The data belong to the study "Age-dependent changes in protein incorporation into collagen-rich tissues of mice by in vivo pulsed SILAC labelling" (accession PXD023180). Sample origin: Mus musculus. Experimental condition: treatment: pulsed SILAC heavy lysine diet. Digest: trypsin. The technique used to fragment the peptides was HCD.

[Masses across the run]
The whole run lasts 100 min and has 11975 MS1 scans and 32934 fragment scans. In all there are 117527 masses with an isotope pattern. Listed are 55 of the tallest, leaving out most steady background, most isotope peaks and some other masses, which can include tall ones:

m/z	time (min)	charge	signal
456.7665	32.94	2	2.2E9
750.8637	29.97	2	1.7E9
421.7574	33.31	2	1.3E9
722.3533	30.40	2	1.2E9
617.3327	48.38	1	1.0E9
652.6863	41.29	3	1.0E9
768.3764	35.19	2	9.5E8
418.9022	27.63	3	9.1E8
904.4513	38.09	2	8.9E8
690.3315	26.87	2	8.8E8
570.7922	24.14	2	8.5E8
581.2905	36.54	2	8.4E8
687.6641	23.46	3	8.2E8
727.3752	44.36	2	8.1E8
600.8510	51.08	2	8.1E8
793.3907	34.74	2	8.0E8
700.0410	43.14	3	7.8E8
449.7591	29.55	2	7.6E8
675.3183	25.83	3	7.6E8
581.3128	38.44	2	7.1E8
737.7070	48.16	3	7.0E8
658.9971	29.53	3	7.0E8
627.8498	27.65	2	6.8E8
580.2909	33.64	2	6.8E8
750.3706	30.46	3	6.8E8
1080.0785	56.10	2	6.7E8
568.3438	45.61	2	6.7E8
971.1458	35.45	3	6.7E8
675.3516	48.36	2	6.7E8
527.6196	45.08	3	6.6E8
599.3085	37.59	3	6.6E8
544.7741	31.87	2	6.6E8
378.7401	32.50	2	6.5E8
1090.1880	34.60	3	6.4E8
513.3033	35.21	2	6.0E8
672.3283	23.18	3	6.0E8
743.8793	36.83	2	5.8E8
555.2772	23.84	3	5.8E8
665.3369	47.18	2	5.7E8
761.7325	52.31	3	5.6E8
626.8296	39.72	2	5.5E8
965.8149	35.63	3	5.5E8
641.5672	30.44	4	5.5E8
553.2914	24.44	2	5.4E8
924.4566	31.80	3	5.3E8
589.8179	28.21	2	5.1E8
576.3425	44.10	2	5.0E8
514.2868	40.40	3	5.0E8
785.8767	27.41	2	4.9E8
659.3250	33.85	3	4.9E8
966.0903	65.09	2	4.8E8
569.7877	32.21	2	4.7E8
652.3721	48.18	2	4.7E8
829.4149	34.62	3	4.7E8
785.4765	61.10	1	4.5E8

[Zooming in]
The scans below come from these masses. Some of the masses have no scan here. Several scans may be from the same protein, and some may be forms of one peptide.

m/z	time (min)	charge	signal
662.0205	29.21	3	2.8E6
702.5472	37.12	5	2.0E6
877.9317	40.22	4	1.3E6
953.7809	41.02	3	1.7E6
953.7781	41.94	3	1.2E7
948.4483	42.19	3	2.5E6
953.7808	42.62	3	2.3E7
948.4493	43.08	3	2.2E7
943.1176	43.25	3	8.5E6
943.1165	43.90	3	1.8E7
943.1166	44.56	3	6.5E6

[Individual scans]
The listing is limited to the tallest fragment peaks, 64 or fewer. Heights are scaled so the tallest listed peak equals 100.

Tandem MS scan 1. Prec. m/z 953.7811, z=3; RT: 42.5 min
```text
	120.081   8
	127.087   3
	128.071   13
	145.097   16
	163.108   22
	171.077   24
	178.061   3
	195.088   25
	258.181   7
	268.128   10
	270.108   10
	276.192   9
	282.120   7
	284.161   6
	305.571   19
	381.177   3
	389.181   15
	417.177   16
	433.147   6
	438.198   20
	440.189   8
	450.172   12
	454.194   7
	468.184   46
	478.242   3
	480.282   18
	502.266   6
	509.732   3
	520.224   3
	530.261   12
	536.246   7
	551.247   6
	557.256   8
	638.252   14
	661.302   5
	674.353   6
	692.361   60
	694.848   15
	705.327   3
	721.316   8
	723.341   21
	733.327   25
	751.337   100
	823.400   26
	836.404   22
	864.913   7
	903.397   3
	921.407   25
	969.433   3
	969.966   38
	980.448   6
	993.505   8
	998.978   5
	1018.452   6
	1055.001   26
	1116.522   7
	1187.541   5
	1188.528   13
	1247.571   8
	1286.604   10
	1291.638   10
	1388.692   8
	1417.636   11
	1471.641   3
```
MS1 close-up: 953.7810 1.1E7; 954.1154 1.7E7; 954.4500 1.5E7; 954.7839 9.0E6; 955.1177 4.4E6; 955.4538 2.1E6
Peak assignments: b8 at 751.34; y6 at 692.36; b5 at 468.18; y19(2+) at 969.97; y21(2+) at 1055.00; y7 at 823.40; b8-H2O at 733.33; b10 at 921.41; b2 at 195.09; internal P[Oxidation]G at 171.08; y16(2+) at 836.40; a8 at 723.34; internal P[Oxidation]GPP[Oxidation]G at 438.20; y13(2+) at 694.85; b7 at 638.25; b13 at 1188.53; b5-H2O at 450.17; internal P[Oxidation]GP at 268.13; y12 at 1291.64; y9 at 993.51; imm F at 120.08; a5 at 440.19; b12-H2O(2+) at 557.26; y13 at 1388.69; b3 at 282.12; y17(2+) at 864.91; internal P[Oxidation]GP[Oxidation]P[Oxidation]G at 454.19; b11 at 1018.45; internal P[Oxidation]GPP[Oxidation]GP[Oxidation] at 551.25; y6-H2O at 674.35; internal P[Oxidation]GL at 284.16; b16 at 1471.64; b11(2+) at 509.73; b21(2+) at 969.43; internal P[Oxidation]GPP[Oxidation] at 381.18; b10-H2O at 903.40
Sequences that fit:
1. GHSGEP[Oxidation]GLP[Oxidation]GPP[Oxidation]GP[Oxidation]P[Oxidation]GPP[Oxidation]GQAVMP[Oxidation]DGFIK, moderate, 75%
2. other, very low, 25%
Protein: Collagen alpha-1(X) chain (Col10a1, Q05306), if the peptide is right

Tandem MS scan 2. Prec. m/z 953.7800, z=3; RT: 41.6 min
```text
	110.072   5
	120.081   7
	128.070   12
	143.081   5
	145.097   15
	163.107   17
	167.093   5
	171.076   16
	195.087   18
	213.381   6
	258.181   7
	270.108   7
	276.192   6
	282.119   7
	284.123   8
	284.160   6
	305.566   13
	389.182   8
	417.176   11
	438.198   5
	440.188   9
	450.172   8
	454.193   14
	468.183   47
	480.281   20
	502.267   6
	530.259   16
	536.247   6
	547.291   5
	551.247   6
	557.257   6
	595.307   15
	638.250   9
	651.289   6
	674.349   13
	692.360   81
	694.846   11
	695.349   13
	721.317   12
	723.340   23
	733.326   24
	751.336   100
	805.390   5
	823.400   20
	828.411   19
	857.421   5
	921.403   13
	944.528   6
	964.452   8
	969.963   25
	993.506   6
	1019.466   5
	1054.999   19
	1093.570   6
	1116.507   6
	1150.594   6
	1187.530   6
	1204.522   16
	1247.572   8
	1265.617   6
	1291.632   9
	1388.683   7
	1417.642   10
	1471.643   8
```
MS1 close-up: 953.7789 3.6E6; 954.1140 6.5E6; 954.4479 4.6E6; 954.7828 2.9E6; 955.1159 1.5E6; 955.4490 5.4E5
Peak assignments: no assignments
Sequences that fit: unidentified

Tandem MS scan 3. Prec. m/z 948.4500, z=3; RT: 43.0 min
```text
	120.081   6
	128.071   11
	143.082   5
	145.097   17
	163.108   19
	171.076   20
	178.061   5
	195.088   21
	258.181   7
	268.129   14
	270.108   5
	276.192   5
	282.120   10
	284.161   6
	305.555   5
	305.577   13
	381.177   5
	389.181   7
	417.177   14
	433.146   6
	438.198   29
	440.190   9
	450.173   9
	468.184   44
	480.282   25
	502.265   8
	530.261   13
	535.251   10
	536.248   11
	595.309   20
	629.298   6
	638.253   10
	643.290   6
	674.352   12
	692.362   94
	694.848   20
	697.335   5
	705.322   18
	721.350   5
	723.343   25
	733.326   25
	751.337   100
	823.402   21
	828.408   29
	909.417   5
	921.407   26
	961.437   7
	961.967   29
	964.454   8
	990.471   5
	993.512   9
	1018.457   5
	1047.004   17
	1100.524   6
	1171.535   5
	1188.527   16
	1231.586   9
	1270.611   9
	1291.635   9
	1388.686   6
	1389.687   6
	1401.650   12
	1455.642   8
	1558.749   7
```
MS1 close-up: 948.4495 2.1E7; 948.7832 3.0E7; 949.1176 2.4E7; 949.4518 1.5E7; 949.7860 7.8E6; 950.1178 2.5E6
Peak assignments: no assignments
Sequences that fit: unidentified

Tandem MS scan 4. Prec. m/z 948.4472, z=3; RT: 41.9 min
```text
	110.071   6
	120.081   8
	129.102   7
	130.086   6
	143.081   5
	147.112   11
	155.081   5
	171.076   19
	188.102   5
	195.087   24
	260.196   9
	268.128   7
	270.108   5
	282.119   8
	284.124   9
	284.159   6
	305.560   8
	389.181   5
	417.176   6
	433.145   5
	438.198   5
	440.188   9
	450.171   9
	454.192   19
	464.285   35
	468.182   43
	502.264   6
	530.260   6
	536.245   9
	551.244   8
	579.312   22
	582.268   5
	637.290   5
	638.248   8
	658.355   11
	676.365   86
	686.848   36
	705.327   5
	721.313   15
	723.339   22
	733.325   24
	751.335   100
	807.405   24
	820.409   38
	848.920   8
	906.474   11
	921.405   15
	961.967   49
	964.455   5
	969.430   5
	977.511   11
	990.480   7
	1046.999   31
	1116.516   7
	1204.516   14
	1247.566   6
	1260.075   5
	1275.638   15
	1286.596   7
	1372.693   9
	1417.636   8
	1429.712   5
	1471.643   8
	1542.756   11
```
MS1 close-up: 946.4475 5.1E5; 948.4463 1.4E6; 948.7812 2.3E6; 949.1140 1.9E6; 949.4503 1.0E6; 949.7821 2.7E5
Peak assignments: b8 at 751.34; y6 at 676.37; y19(2+) at 961.97; b5 at 468.18; y16(2+) at 820.41; y13(2+) at 686.85; y4 at 464.29; y21(2+) at 1047.00; b2 at 195.09; y7 at 807.41; b8-H2O at 733.33; a8 at 723.34; y5 at 579.31; internal P[Oxidation]GP[Oxidation]P[Oxidation]G at 454.19; internal P[Oxidation]G at 171.08; y12 at 1275.64; b10 at 921.41; b13 at 1204.52; y8 at 906.47; y9 at 977.51; y15 at 1542.76; y1 at 147.11; y6-H2O at 658.36; internal P[Oxidation]GP[Oxidation] at 284.12; y13 at 1372.69; b5-H2O at 450.17; y2 at 260.20; a5 at 440.19; b3 at 282.12; b16 at 1471.64; b7 at 638.25; y17(2+) at 848.92; internal P[Oxidation]GP[Oxidation]P[Oxidation]GP at 551.24; imm F at 120.08; y1-H2O at 129.10; y20(2+) at 990.48; internal P[Oxidation]GP at 268.13; internal P[Oxidation]GL at 284.16; internal PDGFI at 530.26; imm H at 110.07; internal PDGF at 417.18; y1-NH3 at 130.09; y14 at 1429.71; internal PDG at 270.11; internal P[Oxidation]G-CO at 143.08; b21(2+) at 969.43; internal GP at 155.08; internal P[Oxidation]GPP[Oxidation]G at 438.20
Sequences that fit:
1. GHSGEP[Oxidation]GLP[Oxidation]GP[Oxidation]P[Oxidation]GPP[Oxidation]GPP[Oxidation]GQAVMPDGFIK, moderate, 70%
2. other, very low, 30%
Protein: Collagen alpha-1(X) chain (Col10a1, Q05306), if the peptide is right

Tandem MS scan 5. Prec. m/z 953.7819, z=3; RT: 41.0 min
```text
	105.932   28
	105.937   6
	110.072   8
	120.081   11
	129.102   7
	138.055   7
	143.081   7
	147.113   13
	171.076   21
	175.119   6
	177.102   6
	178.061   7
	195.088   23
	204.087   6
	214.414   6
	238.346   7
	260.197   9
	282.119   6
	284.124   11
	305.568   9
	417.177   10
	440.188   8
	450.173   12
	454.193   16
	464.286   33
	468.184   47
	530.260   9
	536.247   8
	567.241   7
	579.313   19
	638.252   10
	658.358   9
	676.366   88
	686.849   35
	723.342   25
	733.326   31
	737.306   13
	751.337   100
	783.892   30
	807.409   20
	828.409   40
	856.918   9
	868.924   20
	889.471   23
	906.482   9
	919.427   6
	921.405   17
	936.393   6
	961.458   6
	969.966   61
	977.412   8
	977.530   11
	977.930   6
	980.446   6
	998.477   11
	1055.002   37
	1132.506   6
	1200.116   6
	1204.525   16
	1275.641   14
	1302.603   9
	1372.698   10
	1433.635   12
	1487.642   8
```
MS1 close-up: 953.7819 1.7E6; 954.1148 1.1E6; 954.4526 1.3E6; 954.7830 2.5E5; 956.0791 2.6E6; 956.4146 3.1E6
Peak assignments: b8 at 751.34; y6 at 676.37; y19(2+) at 969.97; b5 at 468.18; y16(2+) at 828.41; y21(2+) at 1055.00; y13(2+) at 686.85; y4 at 464.29; b8-H2O at 733.33; a8 at 723.34; b2 at 195.09; internal P[Oxidation]G at 171.08; y7 at 807.41; y5 at 579.31; b10 at 921.41; b13 at 1204.53; internal P[Oxidation]GP[Oxidation]P[Oxidation]G at 454.19; y12 at 1275.64; y1 at 147.11; b5-H2O at 450.17; y20(2+) at 998.48; internal P[Oxidation]GP[Oxidation] at 284.12; imm F at 120.08; internal PDGF at 417.18; b7 at 638.25; y13 at 1372.70; y6-H2O at 658.36; y17(2+) at 856.92; y8 at 906.48; internal PDGFI at 530.26; y2 at 260.20; a5 at 440.19; b16 at 1487.64; imm H at 110.07; y1-H2O at 129.10; internal P[Oxidation]GP[Oxidation]P[Oxidation]GP[Oxidation] at 567.24; internal P[Oxidation]G-CO at 143.08; b24-NH3(2+) at 1132.51; b3 at 282.12; y19-NH3(2+) at 961.46
Sequences that fit:
1. GHSGEP[Oxidation]GLP[Oxidation]GP[Oxidation]P[Oxidation]GP[Oxidation]P[Oxidation]GPP[Oxidation]GQAVMPDGFIK, moderate, 75%
2. other, very low, 25%
Protein: Collagen alpha-1(X) chain (Col10a1, Q05306), if the peptide is right

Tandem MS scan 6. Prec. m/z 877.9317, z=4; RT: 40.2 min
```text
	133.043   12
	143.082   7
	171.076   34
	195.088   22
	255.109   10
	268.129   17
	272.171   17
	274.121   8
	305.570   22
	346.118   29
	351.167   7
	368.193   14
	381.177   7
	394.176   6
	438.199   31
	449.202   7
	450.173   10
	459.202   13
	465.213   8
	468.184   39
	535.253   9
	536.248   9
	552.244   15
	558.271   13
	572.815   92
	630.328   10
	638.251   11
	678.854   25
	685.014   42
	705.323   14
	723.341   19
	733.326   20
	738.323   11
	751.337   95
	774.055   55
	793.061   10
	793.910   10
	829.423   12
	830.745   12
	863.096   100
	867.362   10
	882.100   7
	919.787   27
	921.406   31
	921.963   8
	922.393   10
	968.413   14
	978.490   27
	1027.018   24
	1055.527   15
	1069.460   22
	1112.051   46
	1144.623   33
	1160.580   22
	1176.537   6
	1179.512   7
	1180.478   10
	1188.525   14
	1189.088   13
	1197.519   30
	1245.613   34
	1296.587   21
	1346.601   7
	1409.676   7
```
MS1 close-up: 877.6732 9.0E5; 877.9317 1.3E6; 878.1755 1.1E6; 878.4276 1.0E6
Peak assignments: b8 at 751.34; b5 at 468.18; b10 at 921.41; b2 at 195.09; b8-H2O at 733.33; a8 at 723.34; y2 at 272.17; b13 at 1188.53; b7 at 638.25; b5-H2O at 450.17
Sequences that fit:
1. GHSGEP[Oxidation]GLP[Oxidation]GPP[Oxidation]GPP[Oxidation]GPP[Oxidation]GQAVM[Oxidation]PDGFIKAGQRPR, very low, 20%
2. GHSGEP[Oxidation]GLP[Oxidation]GPP[Oxidation]GPP[Oxidation]GP[Oxidation]P[Oxidation]GQAVMPDGFIKAGQRPR, very low, 10%
3. other, moderate, 70%
Protein: Collagen alpha-1(X) chain (Col10a1, Q05306), if the peptide is right

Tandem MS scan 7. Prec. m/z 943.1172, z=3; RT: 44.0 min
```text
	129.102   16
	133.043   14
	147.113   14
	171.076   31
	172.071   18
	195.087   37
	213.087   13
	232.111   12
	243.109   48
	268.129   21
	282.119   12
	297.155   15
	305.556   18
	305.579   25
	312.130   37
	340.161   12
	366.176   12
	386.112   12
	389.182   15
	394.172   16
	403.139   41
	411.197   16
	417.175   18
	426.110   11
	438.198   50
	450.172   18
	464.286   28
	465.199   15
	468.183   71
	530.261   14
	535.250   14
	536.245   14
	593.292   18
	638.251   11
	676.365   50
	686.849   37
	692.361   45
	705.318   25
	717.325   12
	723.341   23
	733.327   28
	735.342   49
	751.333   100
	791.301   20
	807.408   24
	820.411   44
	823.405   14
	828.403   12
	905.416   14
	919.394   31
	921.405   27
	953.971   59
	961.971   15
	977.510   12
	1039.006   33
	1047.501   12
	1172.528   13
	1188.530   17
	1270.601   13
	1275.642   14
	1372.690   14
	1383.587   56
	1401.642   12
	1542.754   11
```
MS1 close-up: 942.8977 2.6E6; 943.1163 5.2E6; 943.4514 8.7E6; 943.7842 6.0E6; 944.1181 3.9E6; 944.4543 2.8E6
Peak assignments: b8 at 751.33; b5 at 468.18; y19(2+) at 953.97; y6 at 676.37; internal P[Oxidation]GPP[Oxidation]G at 438.20; y16(2+) at 820.41; y13(2+) at 686.85; b2 at 195.09; y21(2+) at 1039.01; internal P[Oxidation]G at 171.08; b8-H2O at 733.33; y4 at 464.29; b10 at 921.41; y7 at 807.41; a8 at 723.34; internal P[Oxidation]GP at 268.13; internal PDGF at 417.18; b5-H2O at 450.17; b13 at 1188.53; y1-H2O at 129.10; y1 at 147.11; internal P[Oxidation]GPP[Oxidation]GP at 535.25; y12 at 1275.64; y13 at 1372.69; internal PDGFI at 530.26; internal PD at 213.09; b3 at 282.12; y9 at 977.51; b7 at 638.25; y15 at 1542.75
Sequences that fit:
1. GHSGEP[Oxidation]GLP[Oxidation]GPP[Oxidation]GPP[Oxidation]GPP[Oxidation]GQAVMPDGFIK, moderate, 65%
2. other, very low, 35%
Protein: Collagen alpha-1(X) chain (Col10a1, Q05306), if the peptide is right

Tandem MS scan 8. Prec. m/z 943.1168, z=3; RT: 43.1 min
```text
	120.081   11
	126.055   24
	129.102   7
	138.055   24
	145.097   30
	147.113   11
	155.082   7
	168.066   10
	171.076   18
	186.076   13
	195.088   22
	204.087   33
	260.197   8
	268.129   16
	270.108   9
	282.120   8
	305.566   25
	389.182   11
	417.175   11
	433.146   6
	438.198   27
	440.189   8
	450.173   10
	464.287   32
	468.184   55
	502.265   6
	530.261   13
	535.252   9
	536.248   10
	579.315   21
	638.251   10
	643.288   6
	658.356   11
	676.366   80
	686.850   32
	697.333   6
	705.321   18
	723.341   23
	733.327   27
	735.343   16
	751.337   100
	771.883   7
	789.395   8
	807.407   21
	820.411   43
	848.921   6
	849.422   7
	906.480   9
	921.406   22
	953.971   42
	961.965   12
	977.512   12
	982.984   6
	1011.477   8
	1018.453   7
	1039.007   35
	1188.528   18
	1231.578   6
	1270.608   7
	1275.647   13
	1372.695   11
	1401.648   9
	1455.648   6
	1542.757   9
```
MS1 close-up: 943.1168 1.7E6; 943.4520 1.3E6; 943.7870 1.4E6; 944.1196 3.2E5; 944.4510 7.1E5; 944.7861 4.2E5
Peak assignments: b8 at 751.34; y6 at 676.37; b5 at 468.18; y16(2+) at 820.41; y19(2+) at 953.97; y21(2+) at 1039.01; y13(2+) at 686.85; y4 at 464.29; internal P[Oxidation]GPP[Oxidation]G at 438.20; b8-H2O at 733.33; a8 at 723.34; b2 at 195.09; b10 at 921.41; y7 at 807.41; y5 at 579.32; internal P[Oxidation]G at 171.08; b13 at 1188.53; internal P[Oxidation]GP at 268.13; internal PDGFI at 530.26; y12 at 1275.65; y9 at 977.51; imm F at 120.08; y6-H2O at 658.36; y1 at 147.11; internal PDGF at 417.18; y13 at 1372.70; b5-H2O at 450.17; b7 at 638.25; y8 at 906.48; internal P[Oxidation]GPP[Oxidation]GP at 535.25; internal PDG at 270.11; y15 at 1542.76; a5 at 440.19; y2 at 260.20; b3 at 282.12; y7-H2O at 789.40; y15(2+) at 771.88; y17(2+) M+1 at 849.42; y1-H2O at 129.10; b11 at 1018.45; internal GP at 155.08; b16 at 1455.65; b14(2+) at 643.29; y17(2+) at 848.92
Sequences that fit:
1. GHSGEP[Oxidation]GLP[Oxidation]GPP[Oxidation]GPP[Oxidation]GPP[Oxidation]GQAVMPDGFIK, moderate, 70%
2. other, very low, 30%
Protein: Collagen alpha-1(X) chain (Col10a1, Q05306), if the peptide is right

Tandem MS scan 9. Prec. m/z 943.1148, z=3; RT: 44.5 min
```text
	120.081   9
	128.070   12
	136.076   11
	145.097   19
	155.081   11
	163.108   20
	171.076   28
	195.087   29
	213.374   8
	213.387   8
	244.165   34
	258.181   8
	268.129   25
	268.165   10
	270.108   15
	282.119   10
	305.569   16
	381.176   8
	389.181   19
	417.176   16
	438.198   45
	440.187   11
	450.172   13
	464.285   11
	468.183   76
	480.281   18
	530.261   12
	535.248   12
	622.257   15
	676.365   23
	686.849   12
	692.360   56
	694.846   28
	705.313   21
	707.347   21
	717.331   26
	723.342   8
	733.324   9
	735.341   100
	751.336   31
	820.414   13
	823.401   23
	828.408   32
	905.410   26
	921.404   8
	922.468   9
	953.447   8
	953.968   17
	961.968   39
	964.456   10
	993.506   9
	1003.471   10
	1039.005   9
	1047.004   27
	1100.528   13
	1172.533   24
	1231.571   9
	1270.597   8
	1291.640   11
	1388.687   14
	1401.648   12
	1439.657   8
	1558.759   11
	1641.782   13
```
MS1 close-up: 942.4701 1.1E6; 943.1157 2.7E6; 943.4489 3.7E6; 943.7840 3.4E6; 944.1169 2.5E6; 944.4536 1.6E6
Peak assignments: b8 at 735.34; b5 at 468.18; y6 at 692.36; internal P[Oxidation]GPP[Oxidation]G at 438.20; y19(2+) at 961.97; y16(2+) at 828.41; b2 at 195.09; y13(2+) at 694.85; internal P[Oxidation]G at 171.08; y21(2+) at 1047.00; b8-H2O at 717.33; b10 at 905.41; internal P[Oxidation]GP at 268.13; b13 at 1172.53; y7 at 823.40; a8 at 707.35; b7 at 622.26; y13 at 1388.69; b5-H2O at 450.17; internal P[Oxidation]GPP[Oxidation]GP at 535.25; a5 at 440.19; y4 at 464.29; internal PG at 155.08; y15 at 1558.76; y12 at 1291.64; internal PGL at 268.17; b3 at 282.12; imm F at 120.08; y9 at 993.51; y8 at 922.47; b16 at 1439.66; b21(2+) at 953.45; internal P[Oxidation]GPP[Oxidation] at 381.18
Sequences that fit:
1. GHSGEPGLP[Oxidation]GPP[Oxidation]GPP[Oxidation]GPP[Oxidation]GQAVMP[Oxidation]DGFIK, low, 50%
2. GHSGEPGLP[Oxidation]GPP[Oxidation]GPP[Oxidation]GPP[Oxidation]GQAVM[Oxidation]PDGFIK, very low, 15%
3. other, very low, 35%
Protein: Collagen alpha-1(X) chain (Col10a1, Q05306), if the peptide is right

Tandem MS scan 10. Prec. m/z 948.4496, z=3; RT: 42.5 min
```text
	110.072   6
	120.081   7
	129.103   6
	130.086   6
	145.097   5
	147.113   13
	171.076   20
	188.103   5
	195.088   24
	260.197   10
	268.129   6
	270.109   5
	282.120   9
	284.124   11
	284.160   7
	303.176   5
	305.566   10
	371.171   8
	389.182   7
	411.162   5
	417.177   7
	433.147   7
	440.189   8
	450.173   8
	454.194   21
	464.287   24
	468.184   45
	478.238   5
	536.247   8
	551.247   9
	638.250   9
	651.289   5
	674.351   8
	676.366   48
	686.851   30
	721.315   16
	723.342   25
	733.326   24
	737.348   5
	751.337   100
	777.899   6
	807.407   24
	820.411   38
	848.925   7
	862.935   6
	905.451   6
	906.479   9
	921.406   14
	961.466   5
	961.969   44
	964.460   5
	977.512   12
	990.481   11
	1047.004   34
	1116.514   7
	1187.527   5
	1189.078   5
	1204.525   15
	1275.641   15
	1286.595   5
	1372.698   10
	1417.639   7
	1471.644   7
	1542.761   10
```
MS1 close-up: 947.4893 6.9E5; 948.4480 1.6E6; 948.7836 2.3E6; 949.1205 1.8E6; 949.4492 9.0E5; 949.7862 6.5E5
Peak assignments: b8 at 751.34; y6 at 676.37; b5 at 468.18; y19(2+) at 961.97; y16(2+) at 820.41; y21(2+) at 1047.00; y13(2+) at 686.85; a8 at 723.34; y4 at 464.29; y7 at 807.41; b2 at 195.09; b8-H2O at 733.33; internal P[Oxidation]GP[Oxidation]P[Oxidation]G at 454.19; internal P[Oxidation]G at 171.08; y12 at 1275.64; b13 at 1204.53; b10 at 921.41; y1 at 147.11; y9 at 977.51; y20(2+) at 990.48; internal P[Oxidation]GP[Oxidation] at 284.12; y2 at 260.20; y13 at 1372.70; y15 at 1542.76; b3 at 282.12; y8 at 906.48; internal P[Oxidation]GP[Oxidation]P[Oxidation]GP at 551.25; b7 at 638.25; b5-H2O at 450.17; a5 at 440.19; y17(2+) at 848.93; internal P[Oxidation]GL at 284.16; internal PDGF at 417.18; imm F at 120.08; b16 at 1471.64; y1-H2O at 129.10; internal P[Oxidation]GP at 268.13; y18(2+) at 905.45; y1-NH3 at 130.09; imm H at 110.07; b14(2+) at 651.29; internal PDG at 270.11; internal HSGE at 411.16
Sequences that fit:
1. GHSGEP[Oxidation]GLP[Oxidation]GP[Oxidation]P[Oxidation]GPP[Oxidation]GPP[Oxidation]GQAVMPDGFIK, moderate, 75%
2. other, very low, 25%
Protein: Collagen alpha-1(X) chain (Col10a1, Q05306), if the peptide is right

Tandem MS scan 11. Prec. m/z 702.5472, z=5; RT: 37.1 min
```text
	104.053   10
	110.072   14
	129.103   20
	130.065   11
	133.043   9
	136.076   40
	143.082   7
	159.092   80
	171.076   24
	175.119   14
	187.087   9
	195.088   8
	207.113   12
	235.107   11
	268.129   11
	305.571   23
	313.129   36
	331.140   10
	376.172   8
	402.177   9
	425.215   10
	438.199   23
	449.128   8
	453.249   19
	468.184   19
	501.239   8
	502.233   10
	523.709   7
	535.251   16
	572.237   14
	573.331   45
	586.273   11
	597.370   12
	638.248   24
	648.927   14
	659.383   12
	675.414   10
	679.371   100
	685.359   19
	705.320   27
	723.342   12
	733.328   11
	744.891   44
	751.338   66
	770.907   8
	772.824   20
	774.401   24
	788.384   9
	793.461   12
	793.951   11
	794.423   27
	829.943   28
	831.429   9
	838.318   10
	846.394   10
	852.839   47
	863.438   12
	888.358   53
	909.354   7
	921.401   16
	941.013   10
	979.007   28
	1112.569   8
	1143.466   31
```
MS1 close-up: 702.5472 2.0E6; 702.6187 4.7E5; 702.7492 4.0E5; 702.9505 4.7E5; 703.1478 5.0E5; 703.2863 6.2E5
Peak assignments: y12(2+) at 679.37; b8 at 751.34; y10(2+) at 573.33; y13(2+) at 744.89; y2-NH3(2+) at 136.08; y15(2+) at 829.94; y18(2+) at 979.01; y14(2+) at 794.42; y22(3+) at 774.40; internal P[Oxidation]G at 171.08; b7 at 638.25; internal P[Oxidation]GPP[Oxidation]G at 438.20; b5 at 468.18; y19(3+) at 685.36; y12(3+) at 453.25; b10 at 921.40; internal P[Oxidation]GPP[Oxidation]GP at 535.25; imm H at 110.07; y1 at 175.12; a8 at 723.34; y25(3+) at 863.44; internal P[Oxidation]GP at 268.13; b8-H2O at 733.33; imm M at 104.05; b8(2+) at 376.17; y21(2+) at 1112.57; b2 at 195.09; internal P[Oxidation]G-CO at 143.08
Sequences that fit:
1. GHSGEP[Oxidation]GLP[Oxidation]GPP[Oxidation]GPP[Oxidation]GPP[Oxidation]GQAVMPDGFIKAGQRP[Oxidation]R, very low, 35%
2. other, moderate, 65%
Protein: Collagen alpha-1(X) chain (Col10a1, Q05306), if the peptide is right

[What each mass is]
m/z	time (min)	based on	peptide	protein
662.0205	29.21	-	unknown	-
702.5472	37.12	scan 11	GHSGEP[Oxidation]GLP[Oxidation]GPP[Oxidation]GPP[Oxidation]GPP[Oxidation]GQAVMPDGFIKAGQRP[Oxidation]R (only a guess)	Col10a1, if the peptide is right
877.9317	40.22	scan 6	GHSGEP[Oxidation]GLP[Oxidation]GPP[Oxidation]GPP[Oxidation]GPP[Oxidation]GQAVM[Oxidation]PDGFIKAGQRPR (only a guess)	Col10a1, if the peptide is right
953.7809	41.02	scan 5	GHSGEP[Oxidation]GLP[Oxidation]GP[Oxidation]P[Oxidation]GP[Oxidation]P[Oxidation]GPP[Oxidation]GQAVMPDGFIK (uncertain)	Col10a1, if the peptide is right
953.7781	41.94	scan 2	unknown	-
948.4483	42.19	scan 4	GHSGEP[Oxidation]GLP[Oxidation]GP[Oxidation]P[Oxidation]GPP[Oxidation]GPP[Oxidation]GQAVMPDGFIK (uncertain)	Col10a1, if the peptide is right
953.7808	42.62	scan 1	GHSGEP[Oxidation]GLP[Oxidation]GPP[Oxidation]GP[Oxidation]P[Oxidation]GPP[Oxidation]GQAVMP[Oxidation]DGFIK (uncertain)	Col10a1, if the peptide is right
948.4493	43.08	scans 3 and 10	GHSGEP[Oxidation]GLP[Oxidation]GP[Oxidation]P[Oxidation]GPP[Oxidation]GPP[Oxidation]GQAVMPDGFIK (uncertain)	Col10a1, if the peptide is right
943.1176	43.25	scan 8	GHSGEP[Oxidation]GLP[Oxidation]GPP[Oxidation]GPP[Oxidation]GPP[Oxidation]GQAVMPDGFIK (uncertain)	Col10a1, if the peptide is right
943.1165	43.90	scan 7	GHSGEP[Oxidation]GLP[Oxidation]GPP[Oxidation]GPP[Oxidation]GPP[Oxidation]GQAVMPDGFIK (uncertain)	Col10a1, if the peptide is right
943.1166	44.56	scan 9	GHSGEPGLP[Oxidation]GPP[Oxidation]GPP[Oxidation]GPP[Oxidation]GQAVMP[Oxidation]DGFIK (uncertain)	Col10a1, if the peptide is right